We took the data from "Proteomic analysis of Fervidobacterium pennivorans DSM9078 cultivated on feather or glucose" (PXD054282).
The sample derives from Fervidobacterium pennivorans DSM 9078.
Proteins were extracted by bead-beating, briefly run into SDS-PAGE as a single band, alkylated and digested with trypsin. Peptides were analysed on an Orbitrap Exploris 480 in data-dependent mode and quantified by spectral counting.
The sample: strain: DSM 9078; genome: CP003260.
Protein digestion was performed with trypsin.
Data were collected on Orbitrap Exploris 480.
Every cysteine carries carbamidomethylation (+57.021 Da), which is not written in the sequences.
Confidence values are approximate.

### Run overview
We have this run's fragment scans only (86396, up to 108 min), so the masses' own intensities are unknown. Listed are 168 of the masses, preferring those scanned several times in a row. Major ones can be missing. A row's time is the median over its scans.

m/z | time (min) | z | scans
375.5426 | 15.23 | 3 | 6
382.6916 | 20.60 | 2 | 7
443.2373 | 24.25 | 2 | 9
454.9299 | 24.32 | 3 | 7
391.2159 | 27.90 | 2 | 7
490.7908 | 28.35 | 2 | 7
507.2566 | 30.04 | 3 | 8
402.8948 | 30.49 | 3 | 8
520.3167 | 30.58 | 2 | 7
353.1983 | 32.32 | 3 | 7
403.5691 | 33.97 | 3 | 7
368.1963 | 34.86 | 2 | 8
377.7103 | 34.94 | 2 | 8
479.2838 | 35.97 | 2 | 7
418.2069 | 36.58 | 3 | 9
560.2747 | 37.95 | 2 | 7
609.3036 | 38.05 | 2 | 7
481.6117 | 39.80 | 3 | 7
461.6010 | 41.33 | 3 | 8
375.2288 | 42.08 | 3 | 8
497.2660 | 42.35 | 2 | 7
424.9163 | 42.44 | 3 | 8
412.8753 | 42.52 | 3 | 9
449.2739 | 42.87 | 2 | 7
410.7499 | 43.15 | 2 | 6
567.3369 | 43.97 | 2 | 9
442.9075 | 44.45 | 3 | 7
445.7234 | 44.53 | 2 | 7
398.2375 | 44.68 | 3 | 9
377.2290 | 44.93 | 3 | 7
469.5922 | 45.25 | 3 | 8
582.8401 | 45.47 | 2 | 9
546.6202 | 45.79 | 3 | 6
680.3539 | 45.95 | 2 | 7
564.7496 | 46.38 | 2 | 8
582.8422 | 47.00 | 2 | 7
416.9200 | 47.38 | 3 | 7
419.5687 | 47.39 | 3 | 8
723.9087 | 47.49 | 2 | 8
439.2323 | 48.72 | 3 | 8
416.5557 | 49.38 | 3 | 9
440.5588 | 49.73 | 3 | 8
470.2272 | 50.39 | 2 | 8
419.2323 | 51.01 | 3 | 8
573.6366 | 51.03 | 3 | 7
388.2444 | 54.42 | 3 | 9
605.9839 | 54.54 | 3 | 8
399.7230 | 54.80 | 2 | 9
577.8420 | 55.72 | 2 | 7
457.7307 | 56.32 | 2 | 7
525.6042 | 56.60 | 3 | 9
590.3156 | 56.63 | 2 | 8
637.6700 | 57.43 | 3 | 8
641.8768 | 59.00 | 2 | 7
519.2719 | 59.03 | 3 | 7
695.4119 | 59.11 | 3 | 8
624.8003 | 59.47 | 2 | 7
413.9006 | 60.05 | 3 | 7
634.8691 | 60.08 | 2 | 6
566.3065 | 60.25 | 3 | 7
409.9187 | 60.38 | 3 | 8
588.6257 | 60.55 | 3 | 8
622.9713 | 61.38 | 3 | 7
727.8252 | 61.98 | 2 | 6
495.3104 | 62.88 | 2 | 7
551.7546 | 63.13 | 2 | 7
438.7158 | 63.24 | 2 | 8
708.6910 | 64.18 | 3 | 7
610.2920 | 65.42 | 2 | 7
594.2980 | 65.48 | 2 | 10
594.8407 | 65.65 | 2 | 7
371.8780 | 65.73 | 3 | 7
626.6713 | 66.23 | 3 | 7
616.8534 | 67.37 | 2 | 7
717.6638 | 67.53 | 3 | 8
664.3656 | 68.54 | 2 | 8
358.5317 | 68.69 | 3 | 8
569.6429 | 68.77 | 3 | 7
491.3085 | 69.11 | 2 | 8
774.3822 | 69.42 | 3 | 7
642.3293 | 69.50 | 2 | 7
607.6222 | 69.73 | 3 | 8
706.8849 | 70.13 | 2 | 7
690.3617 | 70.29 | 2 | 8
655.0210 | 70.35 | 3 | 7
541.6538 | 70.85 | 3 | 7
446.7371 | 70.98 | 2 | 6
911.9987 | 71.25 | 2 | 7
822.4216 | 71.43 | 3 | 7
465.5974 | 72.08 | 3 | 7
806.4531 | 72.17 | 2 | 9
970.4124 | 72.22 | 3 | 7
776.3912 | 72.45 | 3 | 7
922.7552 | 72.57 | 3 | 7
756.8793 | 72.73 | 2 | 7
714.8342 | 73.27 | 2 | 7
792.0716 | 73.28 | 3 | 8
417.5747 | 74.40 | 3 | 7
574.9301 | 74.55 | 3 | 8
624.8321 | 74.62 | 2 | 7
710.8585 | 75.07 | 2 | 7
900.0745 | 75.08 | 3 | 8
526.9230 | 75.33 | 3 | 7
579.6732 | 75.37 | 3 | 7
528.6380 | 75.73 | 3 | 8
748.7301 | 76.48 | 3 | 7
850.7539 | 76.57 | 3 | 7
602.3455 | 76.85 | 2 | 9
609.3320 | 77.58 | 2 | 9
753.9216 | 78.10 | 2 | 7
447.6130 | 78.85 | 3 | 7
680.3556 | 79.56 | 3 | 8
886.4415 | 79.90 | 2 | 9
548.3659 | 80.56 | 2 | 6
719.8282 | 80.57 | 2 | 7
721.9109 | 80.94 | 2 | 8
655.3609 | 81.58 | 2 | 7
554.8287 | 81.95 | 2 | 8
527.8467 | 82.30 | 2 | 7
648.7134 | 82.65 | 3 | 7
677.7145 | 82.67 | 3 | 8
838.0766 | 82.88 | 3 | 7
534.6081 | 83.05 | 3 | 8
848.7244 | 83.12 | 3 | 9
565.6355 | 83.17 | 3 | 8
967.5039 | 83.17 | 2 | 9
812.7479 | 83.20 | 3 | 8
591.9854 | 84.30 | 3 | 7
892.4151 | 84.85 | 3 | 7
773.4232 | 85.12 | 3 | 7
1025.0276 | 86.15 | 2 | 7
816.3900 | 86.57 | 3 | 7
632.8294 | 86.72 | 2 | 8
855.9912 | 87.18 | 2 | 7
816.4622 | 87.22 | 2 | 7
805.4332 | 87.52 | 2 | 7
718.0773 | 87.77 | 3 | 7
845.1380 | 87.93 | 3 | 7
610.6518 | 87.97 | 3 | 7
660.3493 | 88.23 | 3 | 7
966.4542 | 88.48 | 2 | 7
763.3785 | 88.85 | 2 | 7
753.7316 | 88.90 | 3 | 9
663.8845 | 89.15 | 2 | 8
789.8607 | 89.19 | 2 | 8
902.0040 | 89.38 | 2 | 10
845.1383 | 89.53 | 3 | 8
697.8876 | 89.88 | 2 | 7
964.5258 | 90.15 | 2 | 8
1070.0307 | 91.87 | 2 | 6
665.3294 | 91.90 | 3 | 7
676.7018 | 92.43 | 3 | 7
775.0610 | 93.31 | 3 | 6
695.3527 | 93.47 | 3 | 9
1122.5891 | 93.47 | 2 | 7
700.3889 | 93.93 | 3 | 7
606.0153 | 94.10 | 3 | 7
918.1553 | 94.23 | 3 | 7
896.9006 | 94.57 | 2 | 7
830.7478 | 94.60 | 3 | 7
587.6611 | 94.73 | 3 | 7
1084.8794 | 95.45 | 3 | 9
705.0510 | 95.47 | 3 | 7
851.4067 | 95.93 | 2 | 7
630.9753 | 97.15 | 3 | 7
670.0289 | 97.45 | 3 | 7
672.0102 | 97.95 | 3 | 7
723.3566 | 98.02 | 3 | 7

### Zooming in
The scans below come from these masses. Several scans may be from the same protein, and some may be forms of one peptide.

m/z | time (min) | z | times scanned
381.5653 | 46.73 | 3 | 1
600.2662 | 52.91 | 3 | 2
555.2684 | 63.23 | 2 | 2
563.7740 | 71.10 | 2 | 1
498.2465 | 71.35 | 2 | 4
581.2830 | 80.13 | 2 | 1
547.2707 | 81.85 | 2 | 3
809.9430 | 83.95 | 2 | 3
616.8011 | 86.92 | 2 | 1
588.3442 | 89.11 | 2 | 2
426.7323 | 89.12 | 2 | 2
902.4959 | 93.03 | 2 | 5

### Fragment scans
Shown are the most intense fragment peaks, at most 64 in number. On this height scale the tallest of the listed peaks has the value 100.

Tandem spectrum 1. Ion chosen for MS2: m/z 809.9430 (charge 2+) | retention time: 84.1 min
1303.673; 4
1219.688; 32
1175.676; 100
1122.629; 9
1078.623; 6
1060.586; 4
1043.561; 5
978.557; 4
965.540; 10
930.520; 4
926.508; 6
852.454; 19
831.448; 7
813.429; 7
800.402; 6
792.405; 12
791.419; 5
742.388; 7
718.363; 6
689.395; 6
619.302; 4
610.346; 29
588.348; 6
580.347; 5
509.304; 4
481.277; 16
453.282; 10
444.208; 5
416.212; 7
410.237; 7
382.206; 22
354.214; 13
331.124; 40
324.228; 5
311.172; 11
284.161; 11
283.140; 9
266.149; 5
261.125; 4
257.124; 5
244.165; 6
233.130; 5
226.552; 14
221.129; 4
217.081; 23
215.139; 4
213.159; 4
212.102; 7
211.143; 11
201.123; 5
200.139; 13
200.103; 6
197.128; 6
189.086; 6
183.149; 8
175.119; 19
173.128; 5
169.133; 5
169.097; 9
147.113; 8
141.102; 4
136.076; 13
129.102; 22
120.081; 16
Likeliest peptide: SENIPLIYTVNSLR (tentative); alternatively SENLPLIYTVNSLR (tentative)
From: ABC-type dipeptide transport system, periplasmic component (Ferpe_1837, H9UEE5)
Matched peaks (best match): imm. Y at 136.076 | y(1) at 175.119 | a(2) at 189.086 | b(2) at 217.081 | internal IPL at 324.228 | b(3) at 331.124 | a(4) at 416.212 | b(4) at 444.208 | y(5) at 588.348 | y(6) at 689.395 | y(7) at 852.454 | y(8) at 965.540 | y(9) at 1078.623 | y(10) at 1175.676

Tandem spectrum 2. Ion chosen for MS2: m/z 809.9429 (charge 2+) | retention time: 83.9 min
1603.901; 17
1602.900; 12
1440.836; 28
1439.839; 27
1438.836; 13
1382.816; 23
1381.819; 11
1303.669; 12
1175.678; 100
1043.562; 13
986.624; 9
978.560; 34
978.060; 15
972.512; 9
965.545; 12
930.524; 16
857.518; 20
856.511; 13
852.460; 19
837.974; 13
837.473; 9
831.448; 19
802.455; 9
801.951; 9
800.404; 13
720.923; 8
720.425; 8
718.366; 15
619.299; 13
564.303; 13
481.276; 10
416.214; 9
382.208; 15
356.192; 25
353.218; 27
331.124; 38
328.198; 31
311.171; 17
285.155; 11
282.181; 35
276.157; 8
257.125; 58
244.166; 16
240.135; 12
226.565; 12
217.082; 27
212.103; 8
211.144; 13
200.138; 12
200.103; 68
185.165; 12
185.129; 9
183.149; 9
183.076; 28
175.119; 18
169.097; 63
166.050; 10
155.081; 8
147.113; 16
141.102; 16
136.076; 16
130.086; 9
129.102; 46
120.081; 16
Likeliest peptide: SENIPLIYTVNSLR (tentative); alternatively SENLPLIYTVNSLR (tentative)
From: ABC-type dipeptide transport system, periplasmic component (Ferpe_1837, H9UEE5), if the peptide is right
Matched peaks (best match): imm. Y at 136.076 | y(1) at 175.119 | b(2) at 217.082 | b(3) at 331.124 | y(7) at 852.460 | y(8) at 965.545 | y(10) at 1175.678

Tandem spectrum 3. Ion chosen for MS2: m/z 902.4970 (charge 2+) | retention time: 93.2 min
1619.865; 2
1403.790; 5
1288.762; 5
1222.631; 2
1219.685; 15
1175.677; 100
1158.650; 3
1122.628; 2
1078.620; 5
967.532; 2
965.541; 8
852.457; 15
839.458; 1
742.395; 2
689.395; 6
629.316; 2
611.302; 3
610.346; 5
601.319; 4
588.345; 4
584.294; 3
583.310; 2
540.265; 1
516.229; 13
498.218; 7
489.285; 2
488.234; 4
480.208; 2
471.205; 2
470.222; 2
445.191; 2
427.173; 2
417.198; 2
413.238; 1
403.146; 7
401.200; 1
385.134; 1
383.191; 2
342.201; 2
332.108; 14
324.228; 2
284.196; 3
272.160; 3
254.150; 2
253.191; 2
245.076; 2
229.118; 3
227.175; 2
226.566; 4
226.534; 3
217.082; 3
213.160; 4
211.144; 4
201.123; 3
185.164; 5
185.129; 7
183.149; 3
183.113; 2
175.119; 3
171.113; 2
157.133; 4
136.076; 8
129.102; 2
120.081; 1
Likeliest peptide: LASEN(+0.98)IPLIYTVNSLR (speculative); alternatively IASEN(+0.98)LPLIYTVNSLR (speculative); alternatively LASEN(+0.98)LPLIYTVNSLR (speculative)
From: ABC-type dipeptide transport system, periplasmic component (Ferpe_1837, H9UEE5)
Matched peaks (best match): imm. Y at 136.076 | a(2) at 157.133 | y(1) at 175.119 | internal TV-H2O at 183.113 | internal IP-CO at 183.149 | b(2) at 185.129 | internal TV at 201.123 | internal IP at 211.144 | internal SE at 217.082 | internal LI at 227.175 | internal N(+0.98)I at 229.118 | internal EN(+0.98) at 245.076 | b(3)-H2O at 254.150 | b(3) at 272.160 | internal IPL at 324.228 | internal SEN(+0.98) at 332.108 | b(4)-H2O at 383.191 | b(4) at 401.200 | internal ASEN(+0.98) at 403.146 | internal SEN(+0.98)I at 445.191 | a(5) at 488.234 | b(5)-H2O at 498.218 | b(5) at 516.229 | y(5) at 588.345 | a(6) at 601.319 | b(6)-H2O at 611.302 | b(6) at 629.316 | y(6) at 689.395 | b(8) at 839.458 | y(7) at 852.457 | y(8) at 965.541 | y(9) at 1078.620 | y(10)-NH3 at 1158.650 | y(10) at 1175.677 | y(11) at 1288.762 | y(12) at 1403.790 | y(14) at 1619.865

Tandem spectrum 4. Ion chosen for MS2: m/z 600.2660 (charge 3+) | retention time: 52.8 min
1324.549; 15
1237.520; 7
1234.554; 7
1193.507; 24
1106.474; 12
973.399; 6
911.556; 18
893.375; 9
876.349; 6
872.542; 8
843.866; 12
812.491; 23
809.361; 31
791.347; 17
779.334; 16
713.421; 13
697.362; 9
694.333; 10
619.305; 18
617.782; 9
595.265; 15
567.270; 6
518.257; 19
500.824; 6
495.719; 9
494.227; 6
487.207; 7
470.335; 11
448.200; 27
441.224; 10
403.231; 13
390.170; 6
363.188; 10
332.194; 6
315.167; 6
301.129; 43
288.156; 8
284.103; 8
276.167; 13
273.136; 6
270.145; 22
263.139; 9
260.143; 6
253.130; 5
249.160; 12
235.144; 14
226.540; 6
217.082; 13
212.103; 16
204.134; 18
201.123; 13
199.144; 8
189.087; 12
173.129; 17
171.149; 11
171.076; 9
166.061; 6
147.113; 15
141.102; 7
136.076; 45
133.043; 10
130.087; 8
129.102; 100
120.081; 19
Likeliest peptide: YHFFVDPNCTDAQGK (firm)
From: Zn-dependent protease with chaperone function (Ferpe_1809, H9UEB9)
Matched peaks: imm. F at 120.081 | y(1)-H2O at 129.102 | y(1)-NH3 at 130.087 | imm. C(cam) at 133.043 | imm. Y at 136.076 | y(1) at 147.113 | y(2) at 204.134 | internal PN at 212.103 | internal TD at 217.082 | a(2) at 273.136 | b(2) at 301.129 | y(3)-NH3 at 315.167 | y(3) at 332.194 | y(7)++ at 390.170 | y(4) at 403.231 | b(3) at 448.200 | y(9)-NH3++ at 487.207 | y(9)++ at 495.719 | y(5) at 518.257 | a(4) at 567.270 | b(4) at 595.265 | y(6) at 619.305 | b(5) at 694.333 | y(7) at 779.334 | b(6)-H2O at 791.347 | b(6) at 809.361 | y(8)-NH3 at 876.349 | y(8) at 893.375 | y(9)-NH3 at 973.399
Likely co-fragmented peptide: STVVVNEPILK [z=2] - b(2) at 189.087 | b(3) at 288.156 | y(4) at 470.335 | y(6) at 713.421 | y(7) at 812.491 | y(8) at 911.556

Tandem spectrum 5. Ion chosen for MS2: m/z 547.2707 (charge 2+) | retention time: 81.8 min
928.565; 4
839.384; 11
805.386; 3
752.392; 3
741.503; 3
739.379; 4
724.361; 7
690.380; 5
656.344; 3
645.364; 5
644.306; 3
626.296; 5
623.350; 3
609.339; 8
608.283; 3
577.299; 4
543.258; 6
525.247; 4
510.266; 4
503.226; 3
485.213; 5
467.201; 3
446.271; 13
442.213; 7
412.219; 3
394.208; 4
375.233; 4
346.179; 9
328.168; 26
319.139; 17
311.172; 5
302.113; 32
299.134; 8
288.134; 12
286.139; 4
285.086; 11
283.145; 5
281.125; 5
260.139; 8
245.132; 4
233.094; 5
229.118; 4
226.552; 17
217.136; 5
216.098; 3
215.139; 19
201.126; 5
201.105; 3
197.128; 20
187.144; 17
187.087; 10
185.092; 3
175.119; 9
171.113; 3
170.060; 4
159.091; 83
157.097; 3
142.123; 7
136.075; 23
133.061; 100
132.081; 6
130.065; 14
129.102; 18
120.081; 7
Likeliest peptide: ITMLGGTTWN (tentative)
From: ABC-type dipeptide transport system, periplasmic component (Ferpe_1837, H9UEE5), if the peptide is right
Matched peaks: y(1) at 133.061 | imm. W at 159.091 | internal LG at 171.113 | a(2) at 187.144 | b(2)-H2O at 197.128 | b(2) at 215.139 | internal GGT at 216.098 | internal ML-CO at 217.136 | internal TM at 233.094 | internal ML at 245.132 | internal TW-CO at 260.139 | internal TW at 288.134 | y(2)-NH3 at 302.113 | y(2) at 319.139 | b(3)-H2O at 328.168 | b(3) at 346.179 | y(4)-H2O at 503.226 | b(7)-H2O at 656.344

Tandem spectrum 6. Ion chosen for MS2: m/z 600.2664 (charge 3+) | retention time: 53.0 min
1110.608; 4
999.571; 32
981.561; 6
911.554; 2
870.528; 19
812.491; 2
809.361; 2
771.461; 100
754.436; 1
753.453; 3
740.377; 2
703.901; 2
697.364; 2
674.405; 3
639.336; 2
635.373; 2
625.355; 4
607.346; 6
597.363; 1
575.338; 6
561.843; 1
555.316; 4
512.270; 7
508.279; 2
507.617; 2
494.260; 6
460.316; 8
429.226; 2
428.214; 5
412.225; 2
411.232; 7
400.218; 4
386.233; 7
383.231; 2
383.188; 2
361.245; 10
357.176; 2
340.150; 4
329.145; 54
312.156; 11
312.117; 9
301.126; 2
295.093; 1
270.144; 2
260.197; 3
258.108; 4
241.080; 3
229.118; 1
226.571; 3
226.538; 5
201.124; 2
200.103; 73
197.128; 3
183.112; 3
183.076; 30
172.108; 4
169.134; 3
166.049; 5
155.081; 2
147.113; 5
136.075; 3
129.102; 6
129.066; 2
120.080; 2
Same precursor as scan 4 and at about the same time. Shared peaks include that scan's b(2), b(6) and y(1).
Likeliest peptide: YHFFVDPNCTDAQGK (tentative)
From: Zn-dependent protease with chaperone function (Ferpe_1809, H9UEB9), if the peptide is right
Matched peaks: imm. F at 120.080 | y(1)-H2O at 129.102 | imm. Y at 136.075 | y(1) at 147.113 | b(2) at 301.126 | b(6) at 809.361

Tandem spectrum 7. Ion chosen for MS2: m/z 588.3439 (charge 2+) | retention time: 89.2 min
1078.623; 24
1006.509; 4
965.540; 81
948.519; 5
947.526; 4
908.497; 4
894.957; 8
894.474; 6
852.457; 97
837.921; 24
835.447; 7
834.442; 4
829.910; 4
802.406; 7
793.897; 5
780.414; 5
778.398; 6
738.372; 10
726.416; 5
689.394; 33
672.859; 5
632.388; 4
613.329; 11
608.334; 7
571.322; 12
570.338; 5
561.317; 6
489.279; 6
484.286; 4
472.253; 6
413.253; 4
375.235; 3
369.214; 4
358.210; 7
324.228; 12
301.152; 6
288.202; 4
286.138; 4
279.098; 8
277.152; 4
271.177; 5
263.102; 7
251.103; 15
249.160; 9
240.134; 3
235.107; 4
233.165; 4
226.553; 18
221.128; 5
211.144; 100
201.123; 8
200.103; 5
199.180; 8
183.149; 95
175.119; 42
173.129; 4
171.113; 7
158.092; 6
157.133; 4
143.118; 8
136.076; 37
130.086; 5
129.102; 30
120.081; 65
Likeliest peptide: PLIYTVNSLR (firm)
From: ABC-type dipeptide transport system, periplasmic component (Ferpe_1837, H9UEE5)
Matched peaks: imm. Y at 136.076 | y(1)-NH3 at 158.092 | internal TV-CO at 173.129 | y(1) at 175.119 | a(2) at 183.149 | internal TV at 201.123 | b(2) at 211.144 | internal IY-CO at 249.160 | y(2)-NH3 at 271.177 | internal IY at 277.152 | y(2) at 288.202 | internal VNS at 301.152 | b(3) at 324.228 | y(3)-NH3 at 358.210 | y(3) at 375.235 | y(4)-NH3 at 472.253 | y(4) at 489.279 | y(5)-NH3 at 571.322 | y(6) at 689.394 | y(7)-H2O at 834.442 | y(7) at 852.457 | y(8)-H2O at 947.526 | y(8)-NH3 at 948.519 | y(8) at 965.540 | y(9) at 1078.623

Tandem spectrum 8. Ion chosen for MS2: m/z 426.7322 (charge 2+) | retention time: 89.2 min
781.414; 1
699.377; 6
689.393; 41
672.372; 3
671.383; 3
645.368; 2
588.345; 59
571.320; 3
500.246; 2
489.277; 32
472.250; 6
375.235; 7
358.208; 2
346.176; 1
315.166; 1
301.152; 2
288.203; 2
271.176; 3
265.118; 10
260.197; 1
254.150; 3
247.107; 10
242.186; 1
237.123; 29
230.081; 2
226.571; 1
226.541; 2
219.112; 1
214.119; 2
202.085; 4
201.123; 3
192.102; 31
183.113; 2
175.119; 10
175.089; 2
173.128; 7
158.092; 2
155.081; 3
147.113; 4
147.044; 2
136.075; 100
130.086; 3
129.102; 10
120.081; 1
Against scan 7, this peptide measures about 323.22 Da lighter. Shared peaks include scan 7's y(1), y(2), y(3), y(4) and y(6).
Likeliest peptide: YTVNSLR (firm)
From: ABC-type dipeptide transport system, periplasmic component (Ferpe_1837, H9UEE5)
Matched peaks: imm. Y at 136.075 | y(1)-NH3 at 158.092 | internal TV-CO at 173.128 | y(1) at 175.119 | internal TV-H2O at 183.113 | internal TV at 201.123 | internal VN at 214.119 | a(2) at 237.123 | b(2)-H2O at 247.107 | b(2) at 265.118 | y(2)-NH3 at 271.176 | y(2) at 288.203 | internal VNS at 301.152 | internal TVN at 315.166 | b(3)-H2O at 346.176 | y(3)-NH3 at 358.208 | y(3) at 375.235 | y(4)-NH3 at 472.250 | y(4) at 489.277 | y(5)-NH3 at 571.320 | y(5) at 588.345 | y(6)-H2O at 671.383 | y(6)-NH3 at 672.372 | y(6) at 689.393

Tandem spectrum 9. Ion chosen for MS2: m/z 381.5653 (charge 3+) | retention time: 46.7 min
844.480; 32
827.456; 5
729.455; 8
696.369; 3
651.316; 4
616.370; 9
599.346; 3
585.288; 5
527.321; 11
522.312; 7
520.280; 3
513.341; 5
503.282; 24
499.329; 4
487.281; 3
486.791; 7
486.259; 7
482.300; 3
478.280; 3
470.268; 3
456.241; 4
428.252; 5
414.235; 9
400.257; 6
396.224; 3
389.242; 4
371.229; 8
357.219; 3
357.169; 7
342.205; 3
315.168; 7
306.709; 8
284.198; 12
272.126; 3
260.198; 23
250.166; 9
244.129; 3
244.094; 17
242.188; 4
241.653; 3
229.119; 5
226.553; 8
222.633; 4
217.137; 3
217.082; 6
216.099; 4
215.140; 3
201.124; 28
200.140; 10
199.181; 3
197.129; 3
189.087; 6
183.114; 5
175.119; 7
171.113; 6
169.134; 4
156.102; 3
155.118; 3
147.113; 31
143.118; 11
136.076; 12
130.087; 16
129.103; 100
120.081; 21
Likeliest peptide: VAKDLLNELK (firm)
From: Zn-dependent protease with chaperone function (Ferpe_1809, H9UEB9)
Matched peaks: y(1)-H2O at 129.103 | y(1)-NH3 at 130.087 | a(2) at 143.118 | y(1) at 147.113 | b(2) at 171.113 | y(2)-H2O at 242.188 | y(2) at 260.198 | internal AKD at 315.168 | internal DLL at 342.205 | y(3)-H2O at 371.229 | y(3) at 389.242 | b(4)-H2O at 396.224 | b(4) at 414.235 | internal AKDL at 428.252 | y(8)-NH3++ at 478.280 | y(4)-NH3 at 486.259 | y(8)++ at 486.791 | a(5) at 499.329 | y(4) at 503.282 | y(9)++ at 522.312 | b(5) at 527.321 | y(5)-NH3 at 599.346 | y(5) at 616.370 | y(6) at 729.455 | y(7)-NH3 at 827.456 | y(7) at 844.480

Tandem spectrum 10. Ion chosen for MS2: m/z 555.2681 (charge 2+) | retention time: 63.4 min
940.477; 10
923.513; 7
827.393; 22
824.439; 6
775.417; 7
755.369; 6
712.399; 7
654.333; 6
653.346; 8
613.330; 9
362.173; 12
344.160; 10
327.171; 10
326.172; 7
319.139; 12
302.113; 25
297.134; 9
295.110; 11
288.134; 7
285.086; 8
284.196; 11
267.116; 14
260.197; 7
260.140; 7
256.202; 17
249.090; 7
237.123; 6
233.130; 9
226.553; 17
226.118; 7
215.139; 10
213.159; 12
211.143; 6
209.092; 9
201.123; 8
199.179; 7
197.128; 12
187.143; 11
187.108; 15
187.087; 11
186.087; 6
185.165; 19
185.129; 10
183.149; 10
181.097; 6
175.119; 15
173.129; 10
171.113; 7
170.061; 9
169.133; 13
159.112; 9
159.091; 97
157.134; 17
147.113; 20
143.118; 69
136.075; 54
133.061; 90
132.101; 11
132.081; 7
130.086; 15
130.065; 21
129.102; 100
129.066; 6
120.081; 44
Likeliest peptide: ITM(+15.99)LGGTTWN (tentative)
From: ABC-type dipeptide transport system, periplasmic component (Ferpe_1837, H9UEE5), if the peptide is right
Matched peaks: y(1) at 133.061 | imm. W at 159.091 | a(2) at 187.143 | b(2)-H2O at 197.128 | b(2) at 215.139 | y(2)-NH3 at 302.113 | y(2) at 319.139 | b(3)-H2O at 344.160 | b(3) at 362.173

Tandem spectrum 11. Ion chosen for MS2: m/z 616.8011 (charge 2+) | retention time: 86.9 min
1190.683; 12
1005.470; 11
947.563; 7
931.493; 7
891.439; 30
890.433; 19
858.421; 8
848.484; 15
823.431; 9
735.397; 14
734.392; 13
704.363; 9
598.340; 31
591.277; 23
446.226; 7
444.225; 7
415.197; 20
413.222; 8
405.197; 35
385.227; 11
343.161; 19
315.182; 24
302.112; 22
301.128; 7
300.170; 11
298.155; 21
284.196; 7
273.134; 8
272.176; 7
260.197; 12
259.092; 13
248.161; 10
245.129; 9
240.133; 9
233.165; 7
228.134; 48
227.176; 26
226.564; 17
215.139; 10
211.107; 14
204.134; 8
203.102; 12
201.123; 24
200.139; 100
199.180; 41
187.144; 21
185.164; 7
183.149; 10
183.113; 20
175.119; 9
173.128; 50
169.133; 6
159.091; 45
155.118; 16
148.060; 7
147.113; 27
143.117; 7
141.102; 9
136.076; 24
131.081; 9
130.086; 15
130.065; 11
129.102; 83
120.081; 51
Likeliest peptide: NLDWLWKEE (firm)
From: ABC-type dipeptide transport system, periplasmic component (Ferpe_1837, H9UEE5)
Matched peaks: y(1) at 148.060 | imm. W at 159.091 | a(2) at 200.139 | b(2)-NH3 at 211.107 | b(2) at 228.134 | y(2)-H2O at 259.092 | b(3) at 343.161 | y(3) at 405.197 | internal LDW at 415.197 | internal WKE at 444.225 | y(4) at 591.277 | y(5) at 704.363 | y(6) at 890.433 | y(7) at 1005.470

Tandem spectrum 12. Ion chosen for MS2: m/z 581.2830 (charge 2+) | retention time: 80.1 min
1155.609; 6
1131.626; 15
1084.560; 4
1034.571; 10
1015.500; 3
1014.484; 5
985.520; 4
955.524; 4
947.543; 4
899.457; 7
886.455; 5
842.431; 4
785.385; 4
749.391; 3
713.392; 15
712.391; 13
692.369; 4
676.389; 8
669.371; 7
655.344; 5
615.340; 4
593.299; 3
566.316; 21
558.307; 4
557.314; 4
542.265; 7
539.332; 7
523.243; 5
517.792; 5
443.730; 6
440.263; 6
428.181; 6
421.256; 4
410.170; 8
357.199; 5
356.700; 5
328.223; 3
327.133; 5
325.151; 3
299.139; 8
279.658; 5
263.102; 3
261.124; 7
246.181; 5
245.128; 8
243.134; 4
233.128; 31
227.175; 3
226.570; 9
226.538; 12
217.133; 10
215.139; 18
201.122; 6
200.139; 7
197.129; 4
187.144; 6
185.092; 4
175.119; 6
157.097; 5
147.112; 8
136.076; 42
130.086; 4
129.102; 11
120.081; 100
Likeliest peptide: FDTEFSFIR (good)
From: Zn-dependent protease with chaperone function (Ferpe_1809, H9UEB9)
Matched peaks: imm. F at 120.081 | y(1) at 175.119 | b(2) at 263.102 | y(5) at 669.371 | y(7) at 899.457 | y(8) at 1014.484

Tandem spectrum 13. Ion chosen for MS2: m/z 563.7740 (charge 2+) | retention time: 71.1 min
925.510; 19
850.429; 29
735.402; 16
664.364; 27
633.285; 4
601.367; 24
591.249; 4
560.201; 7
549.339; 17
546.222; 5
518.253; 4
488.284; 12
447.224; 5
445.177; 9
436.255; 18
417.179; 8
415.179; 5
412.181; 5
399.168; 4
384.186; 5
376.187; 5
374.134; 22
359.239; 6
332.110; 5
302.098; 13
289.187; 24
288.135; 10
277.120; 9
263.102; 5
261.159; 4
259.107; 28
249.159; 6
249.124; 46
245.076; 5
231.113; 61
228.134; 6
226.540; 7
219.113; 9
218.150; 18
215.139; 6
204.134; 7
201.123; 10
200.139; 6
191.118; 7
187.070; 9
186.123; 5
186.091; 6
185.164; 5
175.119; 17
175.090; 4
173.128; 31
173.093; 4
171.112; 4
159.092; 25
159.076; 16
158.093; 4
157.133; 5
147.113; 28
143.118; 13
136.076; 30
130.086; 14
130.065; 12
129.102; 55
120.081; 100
Likeliest peptide: EFDADLFAAK (firm)
From: Zn-dependent protease with chaperone function (Ferpe_1809, H9UEB9)
Matched peaks: imm. F at 120.081 | y(1)-H2O at 129.102 | y(1)-NH3 at 130.086 | y(1) at 147.113 | internal DA-CO at 159.076 | internal DA at 187.070 | internal FA-CO at 191.118 | y(2)-H2O at 200.139 | y(2)-NH3 at 201.123 | y(2) at 218.150 | internal FA at 219.113 | a(2) at 249.124 | b(2)-H2O at 259.107 | internal LF at 261.159 | internal FD at 263.102 | b(2) at 277.120 | y(3) at 289.187 | internal DAD at 302.098 | b(3)-H2O at 374.134 | internal DLF at 376.187 | internal DADL at 415.179 | y(4) at 436.255 | internal ADLF at 447.224 | y(5) at 549.339 | b(5)-H2O at 560.201 | y(6) at 664.364 | y(7) at 735.402 | y(8) at 850.429

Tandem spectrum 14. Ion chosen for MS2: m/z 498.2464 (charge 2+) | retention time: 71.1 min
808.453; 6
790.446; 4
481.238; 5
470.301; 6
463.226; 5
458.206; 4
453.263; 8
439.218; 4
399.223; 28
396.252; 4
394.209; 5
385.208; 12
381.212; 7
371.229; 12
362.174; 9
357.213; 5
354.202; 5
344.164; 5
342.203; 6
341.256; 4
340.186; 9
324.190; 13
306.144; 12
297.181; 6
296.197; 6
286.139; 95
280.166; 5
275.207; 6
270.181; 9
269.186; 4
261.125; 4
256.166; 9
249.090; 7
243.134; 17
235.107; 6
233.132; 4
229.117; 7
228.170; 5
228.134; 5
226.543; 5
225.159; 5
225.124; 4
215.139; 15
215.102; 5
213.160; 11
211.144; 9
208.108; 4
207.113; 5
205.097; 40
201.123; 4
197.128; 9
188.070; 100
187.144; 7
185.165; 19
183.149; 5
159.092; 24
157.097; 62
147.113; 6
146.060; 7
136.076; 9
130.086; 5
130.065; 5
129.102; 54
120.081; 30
Likeliest peptide: ITM(+15.99)LGGTTW (tentative)
From: ABC-type dipeptide transport system, periplasmic component (Ferpe_1837, H9UEE5), if the peptide is right
Matched peaks: imm. W at 159.092 | a(2) at 187.144 | b(2)-H2O at 197.128 | y(1) at 205.097 | b(2) at 215.139 | y(2) at 306.144 | b(3)-H2O at 344.164 | b(3) at 362.174

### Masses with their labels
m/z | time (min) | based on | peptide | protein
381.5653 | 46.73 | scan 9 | VAKDLLNELK | Zn-dependent protease with chaperone function (H9UEB9)
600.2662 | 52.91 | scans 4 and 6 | YHFFVDPNCTDAQGK | Zn-dependent protease with chaperone function (H9UEB9)
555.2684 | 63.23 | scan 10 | ITM(+15.99)LGGTTWN (uncertain) | ABC-type dipeptide transport system, periplasmic component (H9UEE5), if the peptide is right
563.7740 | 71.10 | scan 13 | EFDADLFAAK | Zn-dependent protease with chaperone function (H9UEB9)
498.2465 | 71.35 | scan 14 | ITM(+15.99)LGGTTW (uncertain) | ABC-type dipeptide transport system, periplasmic component (H9UEE5), if the peptide is right
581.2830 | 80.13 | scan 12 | FDTEFSFIR | Zn-dependent protease with chaperone function (H9UEB9)
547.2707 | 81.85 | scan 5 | ITMLGGTTWN (uncertain) | ABC-type dipeptide transport system, periplasmic component (H9UEE5), if the peptide is right
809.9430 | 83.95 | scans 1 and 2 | SENIPLIYTVNSLR (I or L uncertain) | ABC-type dipeptide transport system, periplasmic component (H9UEE5)
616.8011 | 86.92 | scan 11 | NLDWLWKEE | ABC-type dipeptide transport system, periplasmic component (H9UEE5)
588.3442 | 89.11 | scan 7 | PLIYTVNSLR | ABC-type dipeptide transport system, periplasmic component (H9UEE5)
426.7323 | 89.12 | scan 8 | YTVNSLR | ABC-type dipeptide transport system, periplasmic component (H9UEE5)
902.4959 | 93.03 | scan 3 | LASEN(+0.98)IPLIYTVNSLR (I or L uncertain) | ABC-type dipeptide transport system, periplasmic component (H9UEE5)

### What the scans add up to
- Scans 1, 3, 7, 8 and 11: 5 peptides of ABC-type dipeptide transport system, periplasmic component (Ferpe_1837, H9UEE5). These scans cover residues 532-547 and 569-577 of its 577 residues. Scans 2, 5, 10 and 14 may belong here too.
- Scans 4, 9, 12 and 13: 4 peptides of Zn-dependent protease with chaperone function (Ferpe_1809, H9UEB9). These scans cover residues 92-101, 239-248 and 269-292 of its 315 residues. Scan 6 may belong here too.